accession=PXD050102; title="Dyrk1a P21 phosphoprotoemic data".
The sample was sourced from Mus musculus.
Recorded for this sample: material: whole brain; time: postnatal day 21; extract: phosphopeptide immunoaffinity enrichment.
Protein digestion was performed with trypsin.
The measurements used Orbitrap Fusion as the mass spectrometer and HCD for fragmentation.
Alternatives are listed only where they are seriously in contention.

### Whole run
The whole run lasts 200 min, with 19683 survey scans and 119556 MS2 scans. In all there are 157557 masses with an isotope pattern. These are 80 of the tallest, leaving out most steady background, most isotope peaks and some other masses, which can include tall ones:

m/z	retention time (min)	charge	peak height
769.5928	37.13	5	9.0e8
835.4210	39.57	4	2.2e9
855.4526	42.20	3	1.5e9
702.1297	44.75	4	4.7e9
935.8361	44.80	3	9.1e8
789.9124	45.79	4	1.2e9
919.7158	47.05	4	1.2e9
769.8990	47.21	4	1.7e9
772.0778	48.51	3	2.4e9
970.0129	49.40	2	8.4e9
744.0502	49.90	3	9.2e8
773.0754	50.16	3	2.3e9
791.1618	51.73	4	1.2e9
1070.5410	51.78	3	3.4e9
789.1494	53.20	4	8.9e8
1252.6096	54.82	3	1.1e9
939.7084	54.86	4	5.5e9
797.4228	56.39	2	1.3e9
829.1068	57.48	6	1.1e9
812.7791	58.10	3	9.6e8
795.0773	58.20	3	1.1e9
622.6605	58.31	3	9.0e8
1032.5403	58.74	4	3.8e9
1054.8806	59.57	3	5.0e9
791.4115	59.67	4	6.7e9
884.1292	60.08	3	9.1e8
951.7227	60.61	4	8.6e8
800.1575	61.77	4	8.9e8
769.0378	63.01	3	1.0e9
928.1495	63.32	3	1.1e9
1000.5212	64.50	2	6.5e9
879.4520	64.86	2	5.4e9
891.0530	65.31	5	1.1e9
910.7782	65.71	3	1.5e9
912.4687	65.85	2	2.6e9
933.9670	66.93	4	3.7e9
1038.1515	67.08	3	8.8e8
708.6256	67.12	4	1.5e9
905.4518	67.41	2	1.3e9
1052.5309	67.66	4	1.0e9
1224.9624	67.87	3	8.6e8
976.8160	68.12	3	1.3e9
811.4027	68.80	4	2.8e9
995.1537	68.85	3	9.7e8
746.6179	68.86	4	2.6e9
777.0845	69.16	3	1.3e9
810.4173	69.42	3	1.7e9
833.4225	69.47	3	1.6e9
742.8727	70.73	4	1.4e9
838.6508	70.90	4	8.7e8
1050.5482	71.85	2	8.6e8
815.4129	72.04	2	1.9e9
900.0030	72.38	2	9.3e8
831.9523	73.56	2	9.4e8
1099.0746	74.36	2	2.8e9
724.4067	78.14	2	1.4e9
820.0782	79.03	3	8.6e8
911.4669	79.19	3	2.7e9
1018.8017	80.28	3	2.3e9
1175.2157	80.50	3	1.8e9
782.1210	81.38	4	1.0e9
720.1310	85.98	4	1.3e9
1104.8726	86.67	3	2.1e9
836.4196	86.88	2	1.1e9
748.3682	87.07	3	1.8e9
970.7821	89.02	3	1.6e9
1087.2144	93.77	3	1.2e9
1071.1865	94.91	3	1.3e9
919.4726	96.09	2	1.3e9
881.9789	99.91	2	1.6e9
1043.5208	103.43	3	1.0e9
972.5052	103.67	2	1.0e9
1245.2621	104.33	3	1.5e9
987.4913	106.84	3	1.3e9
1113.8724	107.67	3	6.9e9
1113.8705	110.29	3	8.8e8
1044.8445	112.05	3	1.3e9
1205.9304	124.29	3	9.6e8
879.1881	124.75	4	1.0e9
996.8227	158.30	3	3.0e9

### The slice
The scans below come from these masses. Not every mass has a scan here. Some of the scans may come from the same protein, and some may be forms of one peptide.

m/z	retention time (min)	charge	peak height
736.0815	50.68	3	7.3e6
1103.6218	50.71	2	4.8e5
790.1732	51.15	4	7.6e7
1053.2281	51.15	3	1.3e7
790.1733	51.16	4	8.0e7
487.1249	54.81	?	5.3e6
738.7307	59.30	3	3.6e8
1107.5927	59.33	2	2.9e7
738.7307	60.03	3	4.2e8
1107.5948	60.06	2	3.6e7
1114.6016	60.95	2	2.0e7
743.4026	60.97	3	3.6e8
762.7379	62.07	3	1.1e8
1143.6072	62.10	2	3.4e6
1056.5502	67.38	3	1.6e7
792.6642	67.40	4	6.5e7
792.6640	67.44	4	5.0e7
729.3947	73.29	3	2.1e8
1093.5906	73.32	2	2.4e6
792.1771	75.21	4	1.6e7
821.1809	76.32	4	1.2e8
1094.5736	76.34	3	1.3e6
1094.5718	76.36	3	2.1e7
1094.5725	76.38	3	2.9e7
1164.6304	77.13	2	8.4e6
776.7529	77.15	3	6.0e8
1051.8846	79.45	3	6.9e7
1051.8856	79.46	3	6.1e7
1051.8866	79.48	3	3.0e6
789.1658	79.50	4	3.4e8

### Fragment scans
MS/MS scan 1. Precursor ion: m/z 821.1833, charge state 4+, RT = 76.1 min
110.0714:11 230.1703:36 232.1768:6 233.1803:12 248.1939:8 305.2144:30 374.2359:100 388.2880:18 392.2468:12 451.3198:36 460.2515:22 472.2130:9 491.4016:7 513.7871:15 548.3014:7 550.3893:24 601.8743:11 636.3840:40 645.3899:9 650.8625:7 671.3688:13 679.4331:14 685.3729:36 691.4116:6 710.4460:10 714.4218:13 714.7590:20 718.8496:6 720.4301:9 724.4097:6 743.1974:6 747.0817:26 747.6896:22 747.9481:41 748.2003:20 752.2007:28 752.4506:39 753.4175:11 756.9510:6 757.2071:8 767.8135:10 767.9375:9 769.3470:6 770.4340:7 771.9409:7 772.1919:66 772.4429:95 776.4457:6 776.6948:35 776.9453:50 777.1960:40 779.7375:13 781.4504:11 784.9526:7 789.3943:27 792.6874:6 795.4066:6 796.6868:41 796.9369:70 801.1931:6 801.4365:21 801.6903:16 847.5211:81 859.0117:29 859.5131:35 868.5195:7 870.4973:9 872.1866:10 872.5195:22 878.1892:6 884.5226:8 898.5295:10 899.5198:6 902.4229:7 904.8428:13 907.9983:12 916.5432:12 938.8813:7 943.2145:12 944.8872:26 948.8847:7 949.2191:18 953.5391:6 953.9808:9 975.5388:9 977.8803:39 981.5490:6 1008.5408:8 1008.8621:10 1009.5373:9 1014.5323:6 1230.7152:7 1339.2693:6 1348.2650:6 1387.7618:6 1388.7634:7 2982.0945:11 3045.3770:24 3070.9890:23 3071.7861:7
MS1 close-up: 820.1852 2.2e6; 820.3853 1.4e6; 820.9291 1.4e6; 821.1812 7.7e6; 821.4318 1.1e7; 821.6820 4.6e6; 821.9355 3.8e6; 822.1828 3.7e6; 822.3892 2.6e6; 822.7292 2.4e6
Annotated peaks: 451.3198 y1 | 550.3893 y2 | 679.4331 y3 | 847.5211 y5 | 907.9983 y11(2+) | 472.2130 b1 | 769.3470 b4 | 650.8625 b6(2+) | 916.5432 y6-H3PO4 | 710.4460 y8-H3PO4(2+) | 859.0117 y11-H3PO4(2+) | 671.3688 b4-H3PO4 | 770.4340 b5-H3PO4 | 601.8743 b6-H3PO4(2+) | 685.3729 b7-H3PO4(2+) | 796.6868 prec-H3PO4(4+) | 305.2144 whole tag | 796.9369 prec-H3PO4(4+) iso1 | 859.5131 y11-H3PO4(2+) iso1
Putative IDs:
* (tmtpro)-S(ph)PAEVK(tmtpro)S(ph)PAEAK(tmtpro)S(ph)PAEVK(tmtpro) (fairly high)
Source protein: Neurofilament heavy polypeptide (Nefh, P19246)

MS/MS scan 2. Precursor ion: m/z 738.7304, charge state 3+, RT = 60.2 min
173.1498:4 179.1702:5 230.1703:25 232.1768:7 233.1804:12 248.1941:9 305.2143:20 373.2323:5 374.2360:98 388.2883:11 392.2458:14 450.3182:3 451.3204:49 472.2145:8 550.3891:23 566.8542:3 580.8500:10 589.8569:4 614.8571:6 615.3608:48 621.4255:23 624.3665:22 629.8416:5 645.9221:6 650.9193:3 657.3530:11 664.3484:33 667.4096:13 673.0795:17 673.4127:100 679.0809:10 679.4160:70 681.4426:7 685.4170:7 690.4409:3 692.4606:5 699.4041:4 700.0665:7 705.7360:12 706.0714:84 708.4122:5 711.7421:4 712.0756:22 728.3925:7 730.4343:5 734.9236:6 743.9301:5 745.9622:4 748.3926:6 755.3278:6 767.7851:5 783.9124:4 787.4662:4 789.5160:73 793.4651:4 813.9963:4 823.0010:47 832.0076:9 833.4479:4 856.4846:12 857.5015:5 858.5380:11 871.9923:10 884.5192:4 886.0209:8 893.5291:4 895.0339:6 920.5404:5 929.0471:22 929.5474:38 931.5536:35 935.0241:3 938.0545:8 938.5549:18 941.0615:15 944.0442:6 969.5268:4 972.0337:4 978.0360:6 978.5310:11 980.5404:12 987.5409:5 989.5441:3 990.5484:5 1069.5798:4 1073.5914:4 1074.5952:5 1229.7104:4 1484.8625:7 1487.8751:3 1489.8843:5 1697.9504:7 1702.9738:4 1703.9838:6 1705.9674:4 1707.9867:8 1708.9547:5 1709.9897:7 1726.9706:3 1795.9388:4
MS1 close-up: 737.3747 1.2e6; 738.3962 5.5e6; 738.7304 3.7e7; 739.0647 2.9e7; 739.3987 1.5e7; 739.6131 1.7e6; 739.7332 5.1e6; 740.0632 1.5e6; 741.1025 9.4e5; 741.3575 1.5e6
Annotated peaks: 451.3204 y1 | 550.3891 y2 | 621.4255 y3 | 692.4606 y4 | 789.5160 y5 | 730.4343 y8(2+) | 871.9923 y11(2+) | 472.2145 b1 | 755.3278 b4 | 629.8416 b6(2+) | 858.5380 y6-H3PO4 | 645.9221 y7-H3PO4(2+) | 681.4426 y8-H3PO4(2+) | 745.9622 y9-H3PO4(2+) | 823.0010 y11-H3PO4(2+) | 657.3530 b4-H3PO4 | 728.3925 b5-H3PO4 | 580.8500 b6-H3PO4(2+) | 664.3484 b7-H3PO4(2+) | 748.3926 b9-H3PO4(2+) | 783.9124 b10-H3PO4(2+) | 833.4479 b11-H3PO4(2+) | 706.0714 prec-H3PO4(3+) | 787.4662 int PGEAK(tmtpro) | 305.2143 whole tag
Putative IDs:
* (tmtpro)-S(ph)PGEAK(tmtpro)S(ph)PAAVK(tmtpro) (high)
Source protein: Neurofilament heavy polypeptide (Nefh, P19246)

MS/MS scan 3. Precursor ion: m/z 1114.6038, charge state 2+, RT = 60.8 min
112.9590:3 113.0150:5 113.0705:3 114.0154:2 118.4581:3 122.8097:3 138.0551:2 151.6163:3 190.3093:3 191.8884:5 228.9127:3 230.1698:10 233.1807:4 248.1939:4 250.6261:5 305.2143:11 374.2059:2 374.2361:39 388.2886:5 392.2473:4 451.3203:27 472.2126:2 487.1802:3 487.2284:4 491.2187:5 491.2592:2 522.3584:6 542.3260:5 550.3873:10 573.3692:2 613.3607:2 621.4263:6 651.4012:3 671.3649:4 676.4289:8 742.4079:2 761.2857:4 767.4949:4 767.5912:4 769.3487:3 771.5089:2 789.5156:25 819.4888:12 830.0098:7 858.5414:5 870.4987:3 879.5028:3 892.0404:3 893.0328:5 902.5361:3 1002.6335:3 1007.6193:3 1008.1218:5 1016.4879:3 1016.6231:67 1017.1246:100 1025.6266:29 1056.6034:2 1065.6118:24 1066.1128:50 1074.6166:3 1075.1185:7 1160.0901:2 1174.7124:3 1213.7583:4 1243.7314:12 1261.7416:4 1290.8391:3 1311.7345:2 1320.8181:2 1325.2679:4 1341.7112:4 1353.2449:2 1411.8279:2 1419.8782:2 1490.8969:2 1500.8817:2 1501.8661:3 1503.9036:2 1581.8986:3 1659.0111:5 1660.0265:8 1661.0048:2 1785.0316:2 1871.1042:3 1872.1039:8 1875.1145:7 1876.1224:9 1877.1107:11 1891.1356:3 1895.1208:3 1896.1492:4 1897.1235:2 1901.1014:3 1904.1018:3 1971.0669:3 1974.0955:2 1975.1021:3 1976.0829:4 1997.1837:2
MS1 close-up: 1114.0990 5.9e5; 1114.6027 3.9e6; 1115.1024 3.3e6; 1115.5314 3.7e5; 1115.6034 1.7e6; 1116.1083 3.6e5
Annotated peaks: 451.3203 y1 | 550.3873 y2 | 621.4263 y3 | 789.5156 y5 | 472.2126 b1 | 769.3487 b4 | 858.5414 y6-H3PO4 | 1290.8391 y7-H3PO4 | 1659.0111 y11-H3PO4 | 830.0098 y11-H3PO4(2+) | 542.3260 b3-H3PO4 | 671.3649 b4-H3PO4 | 742.4079 b5-H3PO4 | 1174.7124 b6-H3PO4 | 1341.7112 b7-H3PO4 | 1065.6118 prec-H3PO4(2+) | 305.2143 whole tag | 1066.1128 prec-H3PO4(2+) iso1 | 1660.0265 y11-H3PO4 iso1
Putative IDs:
* (tmtpro)-S(ph)PAEAK(tmtpro)S(ph)PAAVK(tmtpro) (high)
Source protein: Neurofilament heavy polypeptide (Nefh, P19246)

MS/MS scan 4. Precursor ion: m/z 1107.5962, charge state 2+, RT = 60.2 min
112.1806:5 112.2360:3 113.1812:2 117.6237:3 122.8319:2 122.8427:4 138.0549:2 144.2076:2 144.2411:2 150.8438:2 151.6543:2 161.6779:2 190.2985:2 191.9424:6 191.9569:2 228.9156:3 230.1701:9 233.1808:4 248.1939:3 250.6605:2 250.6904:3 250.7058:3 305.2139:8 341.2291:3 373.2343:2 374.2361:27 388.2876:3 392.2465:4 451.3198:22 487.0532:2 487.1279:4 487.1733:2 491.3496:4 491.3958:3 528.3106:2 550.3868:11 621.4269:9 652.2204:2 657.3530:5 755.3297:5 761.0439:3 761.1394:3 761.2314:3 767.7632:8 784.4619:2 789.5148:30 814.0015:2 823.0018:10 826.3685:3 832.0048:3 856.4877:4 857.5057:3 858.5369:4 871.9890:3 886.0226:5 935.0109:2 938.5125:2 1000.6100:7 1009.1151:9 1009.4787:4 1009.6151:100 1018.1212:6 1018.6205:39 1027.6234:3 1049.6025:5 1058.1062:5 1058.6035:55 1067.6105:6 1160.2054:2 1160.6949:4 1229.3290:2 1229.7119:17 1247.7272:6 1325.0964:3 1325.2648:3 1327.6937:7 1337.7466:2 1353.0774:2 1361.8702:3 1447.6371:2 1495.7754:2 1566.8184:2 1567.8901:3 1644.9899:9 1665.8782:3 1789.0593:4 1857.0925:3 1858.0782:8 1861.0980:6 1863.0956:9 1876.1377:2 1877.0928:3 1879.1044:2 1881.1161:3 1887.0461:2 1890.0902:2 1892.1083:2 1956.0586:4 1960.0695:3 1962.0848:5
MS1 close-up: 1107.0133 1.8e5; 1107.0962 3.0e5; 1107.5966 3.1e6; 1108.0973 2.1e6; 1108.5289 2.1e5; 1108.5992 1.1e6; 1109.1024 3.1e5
Same neutral mass as scan 2, at another charge and at about the same time. The peaks in common include that scan's b4, y1, y2, y3, y5 and y11(2+).
Annotated peaks: 451.3198 y1 | 550.3868 y2 | 621.4269 y3 | 789.5148 y5 | 871.9890 y11(2+) | 755.3297 b4 | 826.3685 b5 | 858.5369 y6-H3PO4 | 1361.8702 y8-H3PO4 | 1644.9899 y11-H3PO4 | 823.0018 y11-H3PO4(2+) | 528.3106 b3-H3PO4 | 657.3530 b4-H3PO4 | 1160.6949 b6-H3PO4 | 1327.6937 b7-H3PO4 | 1495.7754 b9-H3PO4 | 1566.8184 b10-H3PO4 | 1665.8782 b11-H3PO4 | 1058.6035 prec-H3PO4(2+) | 305.2139 whole tag
Putative IDs:
* (tmtpro)-S(ph)PGEAK(tmtpro)S(ph)PAAVK(tmtpro) (high)
Source protein: Neurofilament heavy polypeptide (Nefh, P19246)

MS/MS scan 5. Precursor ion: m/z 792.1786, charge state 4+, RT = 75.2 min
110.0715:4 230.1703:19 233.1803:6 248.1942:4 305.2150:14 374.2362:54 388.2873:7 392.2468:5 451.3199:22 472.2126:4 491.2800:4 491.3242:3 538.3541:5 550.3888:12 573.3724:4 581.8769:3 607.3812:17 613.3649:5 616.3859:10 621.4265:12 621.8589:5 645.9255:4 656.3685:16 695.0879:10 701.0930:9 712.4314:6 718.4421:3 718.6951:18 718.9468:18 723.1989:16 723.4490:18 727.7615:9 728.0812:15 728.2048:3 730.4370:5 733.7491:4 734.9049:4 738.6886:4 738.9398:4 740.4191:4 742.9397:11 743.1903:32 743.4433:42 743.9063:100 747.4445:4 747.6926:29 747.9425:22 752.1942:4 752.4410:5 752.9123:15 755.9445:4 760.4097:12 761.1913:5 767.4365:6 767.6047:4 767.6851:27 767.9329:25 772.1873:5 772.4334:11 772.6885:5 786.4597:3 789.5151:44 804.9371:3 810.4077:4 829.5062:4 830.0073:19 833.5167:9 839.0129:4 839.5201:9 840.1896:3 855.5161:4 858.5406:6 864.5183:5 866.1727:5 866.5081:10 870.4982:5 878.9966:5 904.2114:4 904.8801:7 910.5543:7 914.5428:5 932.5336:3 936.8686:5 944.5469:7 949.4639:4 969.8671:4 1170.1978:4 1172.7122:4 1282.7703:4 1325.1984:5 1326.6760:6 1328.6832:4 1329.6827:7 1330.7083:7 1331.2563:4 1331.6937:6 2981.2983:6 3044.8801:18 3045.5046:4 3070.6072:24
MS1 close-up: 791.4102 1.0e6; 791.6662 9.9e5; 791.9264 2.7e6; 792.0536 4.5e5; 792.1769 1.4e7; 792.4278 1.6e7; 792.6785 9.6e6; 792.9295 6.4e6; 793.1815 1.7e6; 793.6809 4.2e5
Relative to scan 3, the neutral mass is about 937.49 Da heavier. The peaks in common include that scan's b1, y1, y2, y3 and y5.
Annotated peaks: 451.3199 y1 | 550.3888 y2 | 621.4265 y3 | 789.5151 y5 | 730.4370 y8(2+) | 878.9966 y11(2+) | 472.2126 b1 | 810.4077 b5 | 621.8589 b6(2+) | 858.5406 y6-H3PO4 | 645.9255 y7-H3PO4(2+) | 830.0073 y11-H3PO4(2+) | 613.3649 b4-H3PO4 | 712.4314 b5-H3PO4 | 656.3685 b7-H3PO4(2+) | 740.4191 b9-H3PO4(2+) | 804.9371 b10-H3PO4(2+) | 767.6851 prec-H3PO4(4+) | 305.2150 whole tag | 767.9329 prec-H3PO4(4+) iso1
Putative IDs:
* (tmtpro)-S(ph)PAAVK(tmtpro)S(ph)PAEAK(tmtpro)S(ph)PAAVK(tmtpro) (fairly high)
Source protein: Neurofilament heavy polypeptide (Nefh, P19246)

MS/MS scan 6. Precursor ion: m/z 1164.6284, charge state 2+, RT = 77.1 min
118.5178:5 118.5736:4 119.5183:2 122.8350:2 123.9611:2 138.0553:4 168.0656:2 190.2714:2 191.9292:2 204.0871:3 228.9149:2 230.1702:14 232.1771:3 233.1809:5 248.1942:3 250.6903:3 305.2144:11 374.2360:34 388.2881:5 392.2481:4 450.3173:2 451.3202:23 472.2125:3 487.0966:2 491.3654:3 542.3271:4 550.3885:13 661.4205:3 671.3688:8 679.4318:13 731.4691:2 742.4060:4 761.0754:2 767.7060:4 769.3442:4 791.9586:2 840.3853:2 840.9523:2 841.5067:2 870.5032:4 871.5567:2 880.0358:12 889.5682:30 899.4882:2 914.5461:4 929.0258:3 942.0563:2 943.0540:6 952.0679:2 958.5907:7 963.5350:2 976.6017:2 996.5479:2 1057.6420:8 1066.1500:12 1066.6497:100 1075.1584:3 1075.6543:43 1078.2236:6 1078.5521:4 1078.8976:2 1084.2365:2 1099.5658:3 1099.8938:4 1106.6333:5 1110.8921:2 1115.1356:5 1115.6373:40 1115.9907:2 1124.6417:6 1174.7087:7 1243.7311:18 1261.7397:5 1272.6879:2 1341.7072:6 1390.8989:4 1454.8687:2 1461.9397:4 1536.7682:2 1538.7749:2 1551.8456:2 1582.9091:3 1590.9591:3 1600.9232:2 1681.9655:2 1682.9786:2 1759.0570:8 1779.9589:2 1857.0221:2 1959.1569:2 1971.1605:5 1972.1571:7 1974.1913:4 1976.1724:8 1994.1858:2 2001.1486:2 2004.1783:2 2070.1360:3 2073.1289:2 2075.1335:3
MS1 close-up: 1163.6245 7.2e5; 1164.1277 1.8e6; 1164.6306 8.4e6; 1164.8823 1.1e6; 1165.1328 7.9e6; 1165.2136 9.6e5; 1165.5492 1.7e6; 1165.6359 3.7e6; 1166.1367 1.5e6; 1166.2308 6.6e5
Annotated peaks: 451.3202 y1 | 550.3885 y2 | 679.4318 y3 | 889.5682 y5 | 1857.0221 y11 | 929.0258 y11(2+) | 472.2125 b1 | 769.3442 b4 | 840.3853 b5 | 1272.6879 b6 | 661.4205 y3-H2O | 871.5567 y5-H2O | 958.5907 y6-H3PO4 | 1390.8989 y7-H3PO4 | 1461.9397 y8-H3PO4 | 731.4691 y8-H3PO4(2+) | 1590.9591 y9-H3PO4 | 1759.0570 y11-H3PO4 | 880.0358 y11-H3PO4(2+) | 542.3271 b3-H3PO4 | 671.3688 b4-H3PO4 | 742.4060 b5-H3PO4 | 1174.7087 b6-H3PO4 | 1341.7072 b7-H3PO4 | 1551.8456 b9-H3PO4 | 840.9523 b10-H3PO4(2+) | 1779.9589 b11-H3PO4 | 1115.6373 prec-H3PO4(2+) | 305.2144 whole tag
Putative IDs:
* (tmtpro)-S(ph)PAEAK(tmtpro)S(ph)PIEVK(tmtpro) (high)
Source protein: Neurofilament heavy polypeptide (Nefh, P19246)

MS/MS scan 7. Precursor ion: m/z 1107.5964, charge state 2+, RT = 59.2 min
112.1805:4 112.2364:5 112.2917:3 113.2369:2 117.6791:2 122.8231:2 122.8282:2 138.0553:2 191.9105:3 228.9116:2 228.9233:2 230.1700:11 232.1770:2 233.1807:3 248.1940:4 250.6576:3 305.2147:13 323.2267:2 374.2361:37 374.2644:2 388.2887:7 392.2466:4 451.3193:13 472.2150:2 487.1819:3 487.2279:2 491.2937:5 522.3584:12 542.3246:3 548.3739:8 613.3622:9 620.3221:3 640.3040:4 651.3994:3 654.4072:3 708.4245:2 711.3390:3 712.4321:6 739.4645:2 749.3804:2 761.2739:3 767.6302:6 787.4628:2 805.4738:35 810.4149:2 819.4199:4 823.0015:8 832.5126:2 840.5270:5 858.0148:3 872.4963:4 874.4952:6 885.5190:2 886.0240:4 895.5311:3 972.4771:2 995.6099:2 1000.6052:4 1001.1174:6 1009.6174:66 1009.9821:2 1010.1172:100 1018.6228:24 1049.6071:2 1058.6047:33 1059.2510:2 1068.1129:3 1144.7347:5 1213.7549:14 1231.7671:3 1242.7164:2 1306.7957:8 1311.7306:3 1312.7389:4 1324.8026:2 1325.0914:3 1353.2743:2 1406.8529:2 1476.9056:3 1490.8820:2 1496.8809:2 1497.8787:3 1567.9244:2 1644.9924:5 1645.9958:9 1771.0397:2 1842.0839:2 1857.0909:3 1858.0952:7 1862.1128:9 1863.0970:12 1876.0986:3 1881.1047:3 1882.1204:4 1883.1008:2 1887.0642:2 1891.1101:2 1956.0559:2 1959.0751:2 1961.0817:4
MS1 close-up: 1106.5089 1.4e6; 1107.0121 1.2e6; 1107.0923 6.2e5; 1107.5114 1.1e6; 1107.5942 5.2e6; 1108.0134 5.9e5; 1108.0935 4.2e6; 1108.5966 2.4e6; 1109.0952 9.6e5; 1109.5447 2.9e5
Annotated peaks: 451.3193 y1 | 522.3584 y2 | 651.3994 y3 | 708.4245 y4 | 805.4738 y5 | 972.4771 y6 | 472.2150 b1 | 640.3040 b3 | 711.3390 b4 | 810.4149 b5 | 1242.7164 b6 | 787.4628 y5-H2O | 874.4952 y6-H3PO4 | 1306.7957 y7-H3PO4 | 1476.9056 y9-H3PO4 | 1644.9924 y11-H3PO4 | 823.0015 y11-H3PO4(2+) | 542.3246 b3-H3PO4 | 613.3622 b4-H3PO4 | 712.4321 b5-H3PO4 | 1144.7347 b6-H3PO4 | 1311.7306 b7-H3PO4 | 1058.6047 prec-H3PO4(2+) | 305.2147 whole tag | 1312.7389 b7-H3PO4 iso1 | 1645.9958 y11-H3PO4 iso1
Putative IDs:
* (tmtpro)-S(ph)PAAVK(tmtpro)S(ph)PGEAK(tmtpro) (high)
Source protein: Neurofilament heavy polypeptide (Nefh, P19246)

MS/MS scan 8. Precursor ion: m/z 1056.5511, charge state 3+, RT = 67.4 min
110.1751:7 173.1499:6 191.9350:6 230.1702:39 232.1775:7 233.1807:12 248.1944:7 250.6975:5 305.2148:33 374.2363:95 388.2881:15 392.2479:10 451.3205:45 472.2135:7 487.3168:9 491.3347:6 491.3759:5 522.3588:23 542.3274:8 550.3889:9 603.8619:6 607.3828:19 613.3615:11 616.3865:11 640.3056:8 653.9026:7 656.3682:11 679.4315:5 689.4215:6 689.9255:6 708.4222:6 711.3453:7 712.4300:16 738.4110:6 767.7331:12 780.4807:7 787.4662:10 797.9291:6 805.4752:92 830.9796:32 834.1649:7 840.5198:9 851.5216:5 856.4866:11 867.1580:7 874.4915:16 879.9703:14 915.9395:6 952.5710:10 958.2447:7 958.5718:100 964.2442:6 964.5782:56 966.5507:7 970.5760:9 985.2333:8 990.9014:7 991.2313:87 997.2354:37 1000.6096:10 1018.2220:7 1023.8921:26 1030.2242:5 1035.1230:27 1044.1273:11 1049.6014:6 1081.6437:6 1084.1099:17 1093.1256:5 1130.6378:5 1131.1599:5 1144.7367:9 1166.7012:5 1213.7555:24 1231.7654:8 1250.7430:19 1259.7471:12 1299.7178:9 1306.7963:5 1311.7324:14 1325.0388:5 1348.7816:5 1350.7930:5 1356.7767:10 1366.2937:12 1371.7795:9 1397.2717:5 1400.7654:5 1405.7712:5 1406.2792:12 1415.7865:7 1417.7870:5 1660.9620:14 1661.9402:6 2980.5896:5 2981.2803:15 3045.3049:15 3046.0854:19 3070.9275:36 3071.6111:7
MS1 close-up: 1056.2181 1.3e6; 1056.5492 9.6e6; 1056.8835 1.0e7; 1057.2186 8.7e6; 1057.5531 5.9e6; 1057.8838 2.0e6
Against scan 7, this peptide measures about 953.45 Da heavier. The peaks in common include that scan's b1, b3, b4, y1, y2, y4 and y5.
Annotated peaks: 451.3205 y1 | 522.3588 y2 | 708.4222 y4 | 805.4752 y5 | 738.4110 y8(2+) | 879.9703 y11(2+) | 472.2135 b1 | 640.3056 b3 | 711.3453 b4 | 787.4662 y5-H2O | 874.4915 y6-H3PO4 | 1306.7963 y7-H3PO4 | 653.9026 y7-H3PO4(2+) | 689.4215 y8-H3PO4(2+) | 1660.9620 y11-H3PO4 | 830.9796 y11-H3PO4(2+) | 1130.6378 y13-H3PO4(2+) | 542.3274 b3-H3PO4 | 613.3615 b4-H3PO4 | 712.4300 b5-H3PO4 | 1144.7367 b6-H3PO4 | 1311.7324 b7-H3PO4 | 656.3682 b7-H3PO4(2+) | 797.9291 b10-H3PO4(2+) | 1049.6014 b12-H3PO4(2+) | 1023.8921 prec-H3PO4(3+) | 305.2148 whole tag | 689.9255 y8-H3PO4(2+) iso1
Putative IDs:
* (tmtpro)-S(ph)PAAVK(tmtpro)S(ph)PGEAK(tmtpro)S(ph)PGEAK(tmtpro) (high)
Source protein: Neurofilament heavy polypeptide (Nefh, P19246)

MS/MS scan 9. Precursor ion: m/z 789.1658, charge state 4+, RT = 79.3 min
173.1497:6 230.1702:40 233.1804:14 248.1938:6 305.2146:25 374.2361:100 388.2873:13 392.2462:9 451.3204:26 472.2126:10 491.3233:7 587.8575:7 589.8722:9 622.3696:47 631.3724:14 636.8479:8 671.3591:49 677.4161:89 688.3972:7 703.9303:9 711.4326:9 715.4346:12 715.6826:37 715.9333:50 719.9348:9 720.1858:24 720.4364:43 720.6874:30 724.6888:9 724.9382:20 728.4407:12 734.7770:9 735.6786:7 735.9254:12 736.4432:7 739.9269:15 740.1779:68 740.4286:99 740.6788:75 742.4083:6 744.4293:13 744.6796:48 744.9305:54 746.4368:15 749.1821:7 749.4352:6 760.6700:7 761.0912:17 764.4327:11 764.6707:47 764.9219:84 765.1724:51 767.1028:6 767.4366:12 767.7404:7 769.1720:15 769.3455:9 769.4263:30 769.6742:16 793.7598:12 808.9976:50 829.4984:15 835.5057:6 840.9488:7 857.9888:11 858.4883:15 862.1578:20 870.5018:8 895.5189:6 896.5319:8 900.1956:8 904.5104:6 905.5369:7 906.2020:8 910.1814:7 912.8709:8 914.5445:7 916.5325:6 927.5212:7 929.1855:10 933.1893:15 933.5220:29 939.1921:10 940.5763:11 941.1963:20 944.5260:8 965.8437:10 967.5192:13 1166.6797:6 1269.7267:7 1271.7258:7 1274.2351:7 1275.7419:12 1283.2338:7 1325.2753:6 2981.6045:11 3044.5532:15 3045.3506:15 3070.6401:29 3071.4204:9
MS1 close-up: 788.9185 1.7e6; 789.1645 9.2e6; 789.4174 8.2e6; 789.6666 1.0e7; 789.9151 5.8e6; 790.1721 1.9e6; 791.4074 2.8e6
Compared with scan 6, this peptide measures about 825.39 Da heavier. The peaks in common include scan 6's b1, b4 and y1.
Annotated peaks: 451.3204 y1 | 677.4161 y3 | 688.3972 y6(2+) | 857.9888 y9(2+) | 472.2126 b1 | 769.3455 b4 | 636.8479 b6(2+) | 746.4368 y4-H3PO4 | 589.8722 y5-H3PO4(2+) | 703.9303 y7-H3PO4(2+) | 808.9976 y9-H3PO4(2+) | 742.4083 b5-H3PO4 | 587.8575 b6-H3PO4(2+) | 840.9488 b10-H3PO4(2+) | 764.6707 prec-H3PO4(4+) | 305.2146 whole tag | 764.9219 prec-H3PO4(4+) iso1 | 765.1724 prec-H3PO4(4+) iso2 | 858.4883 y9(2+) iso1
Putative IDs:
* (tmtpro)-S(ph)PAEAK(tmtpro)S(ph)PIEVK(tmtpro)S(ph)PEK(tmtpro) (high)
Source protein: Neurofilament heavy polypeptide (Nefh, P19246)

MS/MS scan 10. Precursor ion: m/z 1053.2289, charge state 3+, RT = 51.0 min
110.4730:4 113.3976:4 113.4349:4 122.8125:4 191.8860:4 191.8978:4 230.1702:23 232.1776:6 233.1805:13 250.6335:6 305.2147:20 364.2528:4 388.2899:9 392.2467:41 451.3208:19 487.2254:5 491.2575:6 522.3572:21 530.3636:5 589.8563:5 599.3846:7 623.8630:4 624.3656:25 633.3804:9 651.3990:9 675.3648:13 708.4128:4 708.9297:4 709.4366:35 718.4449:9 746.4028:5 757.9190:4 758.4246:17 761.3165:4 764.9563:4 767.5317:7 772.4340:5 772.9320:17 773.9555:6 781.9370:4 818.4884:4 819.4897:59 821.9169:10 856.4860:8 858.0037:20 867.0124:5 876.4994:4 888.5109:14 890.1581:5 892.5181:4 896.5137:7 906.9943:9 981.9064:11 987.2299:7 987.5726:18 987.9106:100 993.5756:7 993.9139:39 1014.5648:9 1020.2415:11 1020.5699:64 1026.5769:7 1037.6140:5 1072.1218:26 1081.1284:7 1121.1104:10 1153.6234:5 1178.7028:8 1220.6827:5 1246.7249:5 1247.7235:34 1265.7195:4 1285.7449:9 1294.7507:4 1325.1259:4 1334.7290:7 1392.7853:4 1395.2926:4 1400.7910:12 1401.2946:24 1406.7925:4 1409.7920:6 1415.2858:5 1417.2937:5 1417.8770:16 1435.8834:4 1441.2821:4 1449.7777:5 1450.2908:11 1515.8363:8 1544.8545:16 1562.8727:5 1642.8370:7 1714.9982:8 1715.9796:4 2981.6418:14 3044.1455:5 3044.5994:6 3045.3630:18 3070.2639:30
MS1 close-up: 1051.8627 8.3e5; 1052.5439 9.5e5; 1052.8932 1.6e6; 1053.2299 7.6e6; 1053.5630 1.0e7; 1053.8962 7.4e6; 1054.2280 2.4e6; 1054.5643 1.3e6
Annotated peaks: 451.3208 y1 | 522.3572 y2 | 651.3990 y3 | 819.4897 y5 | 1515.8363 y8 | 758.4246 y8(2+) | 906.9943 y11(2+) | 392.2467 b1 | 675.3648 b4 | 746.4028 b5 | 1178.7028 b6 | 589.8563 b6(2+) | 1642.8370 b10 | 821.9169 b10(2+) | 888.5109 y6-H3PO4 | 1400.7910 y7-H2O | 1417.8770 y8-H3PO4 | 709.4366 y8-H3PO4(2+) | 773.9555 y9-H3PO4(2+) | 1714.9982 y11-H3PO4 | 858.0037 y11-H3PO4(2+) | 1334.7290 y17-H3PO4(2+) | 1247.7235 b7-H3PO4 | 624.3656 b7-H3PO4(2+) | 708.4128 b9-H3PO4(2+) | 1544.8545 b10-H3PO4 | 772.9320 b10-H3PO4(2+) | 1037.6140 b12-H3PO4(2+) | 1121.1104 b13-H3PO4(2+) | 364.2528 a1 | 1020.5699 prec-H3PO4(3+) | 530.3636 int PK(tmtpro) | 305.2147 whole tag
Putative IDs:
* (tmtpro)-SPGEAK(tmtpro)S(ph)PAEPK(tmtpro)S(ph)PAEAK(tmtpro) (high)
Source protein: Neurofilament heavy polypeptide (Nefh, P19246)

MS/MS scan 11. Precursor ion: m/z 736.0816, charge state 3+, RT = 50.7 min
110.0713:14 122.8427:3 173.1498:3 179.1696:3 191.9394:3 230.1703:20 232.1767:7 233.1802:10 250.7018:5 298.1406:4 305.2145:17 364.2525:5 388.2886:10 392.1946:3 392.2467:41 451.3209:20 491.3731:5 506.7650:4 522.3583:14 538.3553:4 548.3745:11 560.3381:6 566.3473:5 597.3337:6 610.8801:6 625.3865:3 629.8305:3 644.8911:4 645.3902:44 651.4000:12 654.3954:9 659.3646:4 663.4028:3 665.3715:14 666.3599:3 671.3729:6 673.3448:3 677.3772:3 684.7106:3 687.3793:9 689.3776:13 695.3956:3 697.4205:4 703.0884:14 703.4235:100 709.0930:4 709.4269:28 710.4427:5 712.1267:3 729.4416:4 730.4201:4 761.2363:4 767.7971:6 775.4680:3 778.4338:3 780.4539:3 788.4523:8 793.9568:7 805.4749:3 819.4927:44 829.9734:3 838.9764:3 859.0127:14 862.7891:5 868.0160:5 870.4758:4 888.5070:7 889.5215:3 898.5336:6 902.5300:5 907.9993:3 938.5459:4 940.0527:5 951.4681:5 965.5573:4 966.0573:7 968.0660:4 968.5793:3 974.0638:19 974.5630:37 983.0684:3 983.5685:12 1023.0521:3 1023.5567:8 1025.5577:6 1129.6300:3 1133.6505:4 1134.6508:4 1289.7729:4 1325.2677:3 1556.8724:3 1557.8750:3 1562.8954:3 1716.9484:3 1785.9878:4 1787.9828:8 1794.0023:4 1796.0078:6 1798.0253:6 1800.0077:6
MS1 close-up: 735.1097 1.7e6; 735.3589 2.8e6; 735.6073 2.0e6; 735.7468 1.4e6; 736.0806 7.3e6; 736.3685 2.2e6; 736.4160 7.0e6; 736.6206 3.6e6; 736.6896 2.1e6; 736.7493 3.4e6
Annotated peaks: 451.3209 y1 | 522.3583 y2 | 651.4000 y3 | 819.4927 y5 | 907.9993 y11(2+) | 392.2467 b1 | 560.3381 b3 | 689.3776 b4 | 788.4523 b5 | 610.8801 b6(2+) | 778.4338 b9(2+) | 888.5070 y6-H3PO4 | 710.4427 y8-H3PO4(2+) | 859.0127 y11-H3PO4(2+) | 671.3729 b4-H2O | 1289.7729 b7-H3PO4 | 645.3902 b7-H3PO4(2+) | 729.4416 b9-H3PO4(2+) | 793.9568 b10-H3PO4(2+) | 364.2525 a1 | 703.4235 prec-H3PO4(3+) | 298.1406 int PAE | 305.2145 whole tag
Putative IDs:
* (tmtpro)-SPAEVK(tmtpro)S(ph)PAEAK(tmtpro) (high)
Source protein: Neurofilament heavy polypeptide (Nefh, P19246)

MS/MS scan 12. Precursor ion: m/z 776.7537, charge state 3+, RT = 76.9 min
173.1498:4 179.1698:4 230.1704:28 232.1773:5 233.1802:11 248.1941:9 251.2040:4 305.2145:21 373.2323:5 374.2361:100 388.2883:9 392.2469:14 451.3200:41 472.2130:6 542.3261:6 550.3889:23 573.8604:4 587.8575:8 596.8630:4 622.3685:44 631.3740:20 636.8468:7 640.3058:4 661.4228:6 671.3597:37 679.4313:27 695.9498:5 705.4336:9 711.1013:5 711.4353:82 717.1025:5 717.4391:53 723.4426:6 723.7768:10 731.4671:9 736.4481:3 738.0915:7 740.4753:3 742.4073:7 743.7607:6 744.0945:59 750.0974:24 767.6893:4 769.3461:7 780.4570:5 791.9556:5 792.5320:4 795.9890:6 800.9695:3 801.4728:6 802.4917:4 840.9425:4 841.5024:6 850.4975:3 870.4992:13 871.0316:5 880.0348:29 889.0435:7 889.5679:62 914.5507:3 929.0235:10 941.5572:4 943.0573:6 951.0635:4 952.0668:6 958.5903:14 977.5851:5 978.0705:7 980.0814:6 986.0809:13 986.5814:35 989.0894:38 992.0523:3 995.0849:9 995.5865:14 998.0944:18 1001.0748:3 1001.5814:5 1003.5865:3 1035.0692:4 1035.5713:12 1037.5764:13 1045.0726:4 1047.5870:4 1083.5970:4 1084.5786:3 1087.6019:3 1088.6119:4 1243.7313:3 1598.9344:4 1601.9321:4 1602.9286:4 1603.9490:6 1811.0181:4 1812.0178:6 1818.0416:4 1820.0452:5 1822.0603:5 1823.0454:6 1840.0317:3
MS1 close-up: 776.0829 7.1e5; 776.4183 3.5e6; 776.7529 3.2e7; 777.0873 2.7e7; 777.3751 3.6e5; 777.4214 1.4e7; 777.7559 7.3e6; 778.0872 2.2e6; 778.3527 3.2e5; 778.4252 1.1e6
The same neutral mass as scan 6, at another charge and at about the same time. Shared peaks include scan 6's b1, b4, y1, y2, y3, y5 and y11(2+).
Annotated peaks: 451.3200 y1 | 550.3889 y2 | 679.4313 y3 | 889.5679 y5 | 780.4570 y8(2+) | 929.0235 y11(2+) | 472.2130 b1 | 640.3058 b3 | 769.3461 b4 | 636.8468 b6(2+) | 661.4228 y3-H2O | 958.5903 y6-H3PO4 | 695.9498 y7-H3PO4(2+) | 731.4671 y8-H3PO4(2+) | 795.9890 y9-H3PO4(2+) | 880.0348 y11-H3PO4(2+) | 542.3261 b3-H3PO4 | 742.4073 b5-H3PO4 | 587.8575 b6-H3PO4(2+) | 840.9425 b10-H3PO4(2+) | 744.0945 prec-H3PO4(3+) | 305.2145 whole tag
Putative IDs:
* (tmtpro)-S(ph)PAEAK(tmtpro)S(ph)PIEVK(tmtpro) (high)
Source protein: Neurofilament heavy polypeptide (Nefh, P19246)

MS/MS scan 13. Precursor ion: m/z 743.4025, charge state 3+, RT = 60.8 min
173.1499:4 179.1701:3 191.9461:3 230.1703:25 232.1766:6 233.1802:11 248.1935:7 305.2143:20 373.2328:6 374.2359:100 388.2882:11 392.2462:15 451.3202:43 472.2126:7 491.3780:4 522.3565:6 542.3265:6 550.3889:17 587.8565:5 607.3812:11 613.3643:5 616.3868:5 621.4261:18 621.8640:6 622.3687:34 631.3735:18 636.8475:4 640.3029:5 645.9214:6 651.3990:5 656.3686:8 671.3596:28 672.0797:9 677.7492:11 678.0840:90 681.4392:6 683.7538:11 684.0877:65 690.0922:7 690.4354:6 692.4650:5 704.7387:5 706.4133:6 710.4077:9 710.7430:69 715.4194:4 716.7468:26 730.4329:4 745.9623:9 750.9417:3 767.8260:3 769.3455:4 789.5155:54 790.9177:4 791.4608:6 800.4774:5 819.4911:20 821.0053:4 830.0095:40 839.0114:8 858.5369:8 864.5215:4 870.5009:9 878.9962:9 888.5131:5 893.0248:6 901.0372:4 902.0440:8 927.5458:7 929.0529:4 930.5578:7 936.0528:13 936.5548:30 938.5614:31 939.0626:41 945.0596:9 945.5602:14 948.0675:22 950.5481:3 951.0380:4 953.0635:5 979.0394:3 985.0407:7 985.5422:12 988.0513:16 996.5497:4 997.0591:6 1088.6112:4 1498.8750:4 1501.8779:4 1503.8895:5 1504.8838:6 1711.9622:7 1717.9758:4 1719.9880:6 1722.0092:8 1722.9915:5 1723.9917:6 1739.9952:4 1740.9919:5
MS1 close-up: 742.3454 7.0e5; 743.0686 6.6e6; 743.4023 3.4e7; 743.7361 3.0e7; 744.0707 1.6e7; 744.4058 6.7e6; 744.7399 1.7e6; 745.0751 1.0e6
Same neutral mass as scan 3, in a different charge state and at about the same time. Shared peaks include scan 3's b1, b4, y1, y2, y3 and y5.
Annotated peaks: 451.3202 y1 | 550.3889 y2 | 621.4261 y3 | 692.4650 y4 | 789.5155 y5 | 730.4329 y8(2+) | 878.9962 y11(2+) | 472.2126 b1 | 640.3029 b3 | 769.3455 b4 | 636.8475 b6(2+) | 858.5369 y6-H3PO4 | 645.9214 y7-H3PO4(2+) | 681.4392 y8-H3PO4(2+) | 745.9623 y9-H3PO4(2+) | 830.0095 y11-H3PO4(2+) | 542.3265 b3-H3PO4 | 587.8565 b6-H3PO4(2+) | 790.9177 b10-H3PO4(2+) | 710.7430 prec-H3PO4(3+) | 305.2143 whole tag
Putative IDs:
* (tmtpro)-S(ph)PAEAK(tmtpro)S(ph)PAAVK(tmtpro) (high)
Source protein: Neurofilament heavy polypeptide (Nefh, P19246)

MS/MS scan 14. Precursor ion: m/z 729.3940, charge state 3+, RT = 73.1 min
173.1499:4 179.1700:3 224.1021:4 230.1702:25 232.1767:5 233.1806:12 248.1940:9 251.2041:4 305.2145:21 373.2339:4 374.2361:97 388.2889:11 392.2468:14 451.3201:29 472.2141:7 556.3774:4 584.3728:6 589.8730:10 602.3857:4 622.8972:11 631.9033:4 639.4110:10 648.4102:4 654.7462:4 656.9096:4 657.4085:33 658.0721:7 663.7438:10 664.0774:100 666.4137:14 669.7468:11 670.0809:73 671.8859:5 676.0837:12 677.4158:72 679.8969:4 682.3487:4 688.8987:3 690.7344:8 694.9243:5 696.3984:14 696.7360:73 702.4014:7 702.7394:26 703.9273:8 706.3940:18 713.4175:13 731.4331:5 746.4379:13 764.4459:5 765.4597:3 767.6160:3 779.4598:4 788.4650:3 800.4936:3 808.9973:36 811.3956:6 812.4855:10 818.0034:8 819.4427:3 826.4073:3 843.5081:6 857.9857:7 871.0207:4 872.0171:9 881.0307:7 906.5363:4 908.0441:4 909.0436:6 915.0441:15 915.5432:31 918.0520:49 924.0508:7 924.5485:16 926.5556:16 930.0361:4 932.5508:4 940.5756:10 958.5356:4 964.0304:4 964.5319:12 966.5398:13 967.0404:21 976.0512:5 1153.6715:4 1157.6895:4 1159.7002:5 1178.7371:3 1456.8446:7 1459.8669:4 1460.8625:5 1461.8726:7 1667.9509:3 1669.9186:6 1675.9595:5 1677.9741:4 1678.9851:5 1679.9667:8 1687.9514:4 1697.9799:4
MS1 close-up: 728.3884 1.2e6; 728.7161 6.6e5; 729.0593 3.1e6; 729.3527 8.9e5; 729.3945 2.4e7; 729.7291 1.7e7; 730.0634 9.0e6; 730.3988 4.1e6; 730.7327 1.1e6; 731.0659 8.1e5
Compared with scan 9, the neutral mass is about 967.47 Da lighter. The peaks in common include that scan's b1, y1, y3 and y9(2+).
Annotated peaks: 451.3201 y1 | 677.4158 y3 | 857.9857 y9(2+) | 472.2141 b1 | 682.3487 b3 | 811.3956 b4 | 671.8859 b6(2+) | 746.4379 y4-H3PO4 | 826.4073 y4-H2O | 1178.7371 y5-H3PO4 | 589.8730 y5-H3PO4(2+) | 639.4110 y6-H3PO4(2+) | 703.9273 y7-H3PO4(2+) | 808.9973 y9-H3PO4(2+) | 584.3728 b3-H3PO4 | 713.4175 b4-H3PO4 | 812.4855 b5-H3PO4 | 622.8972 b6-H3PO4(2+) | 706.3940 b7-H3PO4(2+) | 819.4427 b9-H3PO4(2+) | 696.7360 prec-H3PO4(3+) | 305.2145 whole tag
Putative IDs:
* (tmtpro)-S(ph)PIEVK(tmtpro)S(ph)PEK(tmtpro) (high)
Source protein: Neurofilament heavy polypeptide (Nefh, P19246)

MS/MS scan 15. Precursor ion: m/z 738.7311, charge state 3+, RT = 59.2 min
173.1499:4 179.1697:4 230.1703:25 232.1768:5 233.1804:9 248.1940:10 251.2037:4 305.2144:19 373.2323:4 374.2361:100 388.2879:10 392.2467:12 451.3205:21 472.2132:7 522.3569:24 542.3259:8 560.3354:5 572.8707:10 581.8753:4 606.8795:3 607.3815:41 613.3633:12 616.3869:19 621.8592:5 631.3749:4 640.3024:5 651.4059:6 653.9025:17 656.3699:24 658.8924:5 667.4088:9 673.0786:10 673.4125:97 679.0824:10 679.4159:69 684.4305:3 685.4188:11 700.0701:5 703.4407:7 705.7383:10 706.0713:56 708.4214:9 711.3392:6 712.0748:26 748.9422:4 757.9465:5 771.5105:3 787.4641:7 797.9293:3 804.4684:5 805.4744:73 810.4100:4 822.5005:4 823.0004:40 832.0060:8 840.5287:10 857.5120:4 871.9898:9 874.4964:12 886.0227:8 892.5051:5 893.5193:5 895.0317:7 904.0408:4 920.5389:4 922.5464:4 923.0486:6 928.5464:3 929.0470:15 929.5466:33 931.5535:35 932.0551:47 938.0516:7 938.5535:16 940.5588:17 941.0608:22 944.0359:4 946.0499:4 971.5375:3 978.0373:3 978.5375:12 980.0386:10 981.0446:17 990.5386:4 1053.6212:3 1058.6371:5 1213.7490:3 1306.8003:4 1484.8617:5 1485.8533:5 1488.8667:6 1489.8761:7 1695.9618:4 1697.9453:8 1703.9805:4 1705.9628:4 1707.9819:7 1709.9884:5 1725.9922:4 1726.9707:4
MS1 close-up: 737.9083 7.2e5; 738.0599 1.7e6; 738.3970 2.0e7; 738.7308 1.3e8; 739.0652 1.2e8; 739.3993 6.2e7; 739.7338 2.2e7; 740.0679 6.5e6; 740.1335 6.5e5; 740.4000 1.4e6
Same neutral mass as scan 7, at another charge and at about the same time. Recurring here: that scan's b3, b4, b5, y1, y2, y3, y4 and y5.
Annotated peaks: 451.3205 y1 | 522.3569 y2 | 651.4059 y3 | 708.4214 y4 | 805.4744 y5 | 871.9898 y11(2+) | 472.2132 b1 | 640.3024 b3 | 711.3392 b4 | 810.4100 b5 | 621.8592 b6(2+) | 787.4641 y5-H2O | 874.4964 y6-H3PO4 | 1306.8003 y7-H3PO4 | 653.9025 y7-H3PO4(2+) | 703.4407 y8-H3PO4(2+) | 823.0004 y11-H3PO4(2+) | 542.3259 b3-H3PO4 | 613.3633 b4-H3PO4 | 572.8707 b6-H3PO4(2+) | 656.3699 b7-H3PO4(2+) | 797.9293 b10-H3PO4(2+) | 706.0713 prec-H3PO4(3+) | 771.5105 int PAAVK(tmtpro) | 305.2144 whole tag
Putative IDs:
* (tmtpro)-S(ph)PAAVK(tmtpro)S(ph)PGEAK(tmtpro) (high)
Source protein: Neurofilament heavy polypeptide (Nefh, P19246)

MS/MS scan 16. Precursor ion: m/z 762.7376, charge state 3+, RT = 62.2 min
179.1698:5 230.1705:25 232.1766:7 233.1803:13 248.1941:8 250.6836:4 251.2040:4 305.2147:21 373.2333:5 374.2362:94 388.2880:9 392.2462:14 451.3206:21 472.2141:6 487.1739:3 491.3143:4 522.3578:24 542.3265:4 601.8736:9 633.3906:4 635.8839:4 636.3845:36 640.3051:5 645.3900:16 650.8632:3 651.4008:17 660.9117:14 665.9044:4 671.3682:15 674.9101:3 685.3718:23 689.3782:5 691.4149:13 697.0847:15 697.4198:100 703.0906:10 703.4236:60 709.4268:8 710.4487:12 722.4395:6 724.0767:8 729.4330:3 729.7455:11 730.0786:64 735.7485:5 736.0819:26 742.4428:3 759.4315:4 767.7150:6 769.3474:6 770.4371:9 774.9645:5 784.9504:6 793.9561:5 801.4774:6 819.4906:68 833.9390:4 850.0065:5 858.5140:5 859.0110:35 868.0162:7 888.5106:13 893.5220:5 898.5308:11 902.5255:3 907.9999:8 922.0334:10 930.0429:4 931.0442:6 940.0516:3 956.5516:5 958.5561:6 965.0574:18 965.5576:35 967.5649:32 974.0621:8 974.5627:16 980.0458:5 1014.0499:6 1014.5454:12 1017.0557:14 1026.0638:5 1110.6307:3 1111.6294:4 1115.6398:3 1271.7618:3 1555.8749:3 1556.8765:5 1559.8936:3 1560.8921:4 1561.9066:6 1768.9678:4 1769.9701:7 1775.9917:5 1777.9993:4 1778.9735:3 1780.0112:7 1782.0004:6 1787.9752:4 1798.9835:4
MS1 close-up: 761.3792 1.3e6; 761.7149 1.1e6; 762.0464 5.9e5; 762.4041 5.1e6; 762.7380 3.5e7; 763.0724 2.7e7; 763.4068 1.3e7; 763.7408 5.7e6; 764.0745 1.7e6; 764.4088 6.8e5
Relative to scan 11, this peptide measures about 79.97 Da heavier. The peaks in common include that scan's y1, y2, y3, y5 and y11(2+). Shifted by that mass, divided by the ion's charge: scan 11's b1 to 472.2141, b3 to 640.3051, b4 to 769.3474, b6(2+) to 650.8632.
Annotated peaks: 451.3206 y1 | 522.3578 y2 | 651.4008 y3 | 722.4395 y4 | 819.4906 y5 | 759.4315 y8(2+) | 907.9999 y11(2+) | 472.2141 b1 | 640.3051 b3 | 769.3474 b4 | 650.8632 b6(2+) | 633.3906 y3-H2O | 801.4774 y5-H2O | 888.5106 y6-H3PO4 | 660.9117 y7-H3PO4(2+) | 710.4487 y8-H3PO4(2+) | 774.9645 y9-H3PO4(2+) | 859.0110 y11-H3PO4(2+) | 542.3265 b3-H3PO4 | 671.3682 b4-H3PO4 | 770.4371 b5-H3PO4 | 601.8736 b6-H3PO4(2+) | 685.3718 b7-H3PO4(2+) | 833.9390 b10-H3PO4(2+) | 730.0786 prec-H3PO4(3+) | 305.2147 whole tag
Putative IDs:
* (tmtpro)-S(ph)PAEVK(tmtpro)S(ph)PAEAK(tmtpro) (high)
Source protein: Neurofilament heavy polypeptide (Nefh, P19246)

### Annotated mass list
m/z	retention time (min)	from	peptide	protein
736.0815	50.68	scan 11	(tmtpro)-SPAEVK(tmtpro)S(ph)PAEAK(tmtpro)	Nefh
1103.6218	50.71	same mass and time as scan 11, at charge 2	(tmtpro)-SPAEVK(tmtpro)S(ph)PAEAK(tmtpro)	Nefh
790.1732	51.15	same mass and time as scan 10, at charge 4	(tmtpro)-SPGEAK(tmtpro)S(ph)PAEPK(tmtpro)S(ph)PAEAK(tmtpro)	Nefh
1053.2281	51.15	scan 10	(tmtpro)-SPGEAK(tmtpro)S(ph)PAEPK(tmtpro)S(ph)PAEAK(tmtpro)	Nefh
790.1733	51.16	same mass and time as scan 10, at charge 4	(tmtpro)-SPGEAK(tmtpro)S(ph)PAEPK(tmtpro)S(ph)PAEAK(tmtpro)	Nefh
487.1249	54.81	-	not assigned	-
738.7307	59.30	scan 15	(tmtpro)-S(ph)PAAVK(tmtpro)S(ph)PGEAK(tmtpro)	Nefh
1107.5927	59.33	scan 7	(tmtpro)-S(ph)PAAVK(tmtpro)S(ph)PGEAK(tmtpro)	Nefh
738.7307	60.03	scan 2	(tmtpro)-S(ph)PGEAK(tmtpro)S(ph)PAAVK(tmtpro)	Nefh
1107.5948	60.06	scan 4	(tmtpro)-S(ph)PGEAK(tmtpro)S(ph)PAAVK(tmtpro)	Nefh
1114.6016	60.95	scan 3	(tmtpro)-S(ph)PAEAK(tmtpro)S(ph)PAAVK(tmtpro)	Nefh
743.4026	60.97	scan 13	(tmtpro)-S(ph)PAEAK(tmtpro)S(ph)PAAVK(tmtpro)	Nefh
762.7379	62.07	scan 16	(tmtpro)-S(ph)PAEVK(tmtpro)S(ph)PAEAK(tmtpro)	Nefh
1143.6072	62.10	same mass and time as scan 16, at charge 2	(tmtpro)-S(ph)PAEVK(tmtpro)S(ph)PAEAK(tmtpro)	Nefh
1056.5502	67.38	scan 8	(tmtpro)-S(ph)PAAVK(tmtpro)S(ph)PGEAK(tmtpro)S(ph)PGEAK(tmtpro)	Nefh
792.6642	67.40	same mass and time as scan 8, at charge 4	(tmtpro)-S(ph)PAAVK(tmtpro)S(ph)PGEAK(tmtpro)S(ph)PGEAK(tmtpro)	Nefh
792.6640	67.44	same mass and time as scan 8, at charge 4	(tmtpro)-S(ph)PAAVK(tmtpro)S(ph)PGEAK(tmtpro)S(ph)PGEAK(tmtpro)	Nefh
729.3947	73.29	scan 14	(tmtpro)-S(ph)PIEVK(tmtpro)S(ph)PEK(tmtpro)	Nefh
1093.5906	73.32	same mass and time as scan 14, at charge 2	(tmtpro)-S(ph)PIEVK(tmtpro)S(ph)PEK(tmtpro)	Nefh
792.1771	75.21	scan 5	(tmtpro)-S(ph)PAAVK(tmtpro)S(ph)PAEAK(tmtpro)S(ph)PAAVK(tmtpro)	Nefh
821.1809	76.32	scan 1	(tmtpro)-S(ph)PAEVK(tmtpro)S(ph)PAEAK(tmtpro)S(ph)PAEVK(tmtpro)	Nefh
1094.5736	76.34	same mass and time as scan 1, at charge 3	(tmtpro)-S(ph)PAEVK(tmtpro)S(ph)PAEAK(tmtpro)S(ph)PAEVK(tmtpro)	Nefh
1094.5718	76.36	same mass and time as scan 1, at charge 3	(tmtpro)-S(ph)PAEVK(tmtpro)S(ph)PAEAK(tmtpro)S(ph)PAEVK(tmtpro)	Nefh
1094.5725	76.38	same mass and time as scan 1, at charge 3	(tmtpro)-S(ph)PAEVK(tmtpro)S(ph)PAEAK(tmtpro)S(ph)PAEVK(tmtpro)	Nefh
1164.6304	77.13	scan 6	(tmtpro)-S(ph)PAEAK(tmtpro)S(ph)PIEVK(tmtpro)	Nefh
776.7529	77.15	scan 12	(tmtpro)-S(ph)PAEAK(tmtpro)S(ph)PIEVK(tmtpro)	Nefh
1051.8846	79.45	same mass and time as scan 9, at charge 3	(tmtpro)-S(ph)PAEAK(tmtpro)S(ph)PIEVK(tmtpro)S(ph)PEK(tmtpro)	Nefh
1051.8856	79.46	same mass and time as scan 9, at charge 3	(tmtpro)-S(ph)PAEAK(tmtpro)S(ph)PIEVK(tmtpro)S(ph)PEK(tmtpro)	Nefh
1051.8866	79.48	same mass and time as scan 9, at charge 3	(tmtpro)-S(ph)PAEAK(tmtpro)S(ph)PIEVK(tmtpro)S(ph)PEK(tmtpro)	Nefh
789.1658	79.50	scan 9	(tmtpro)-S(ph)PAEAK(tmtpro)S(ph)PIEVK(tmtpro)S(ph)PEK(tmtpro)	Nefh

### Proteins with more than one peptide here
- Scans 1, 2, 3, 4, 5, 6, 7, 8, 9, 10, 11, 12, 13, 14, 15 and 16: 11 peptides of Neurofilament heavy polypeptide (Nefh, P19246). These scans cover residues 679-750 and 757-772 of its 1090 residues.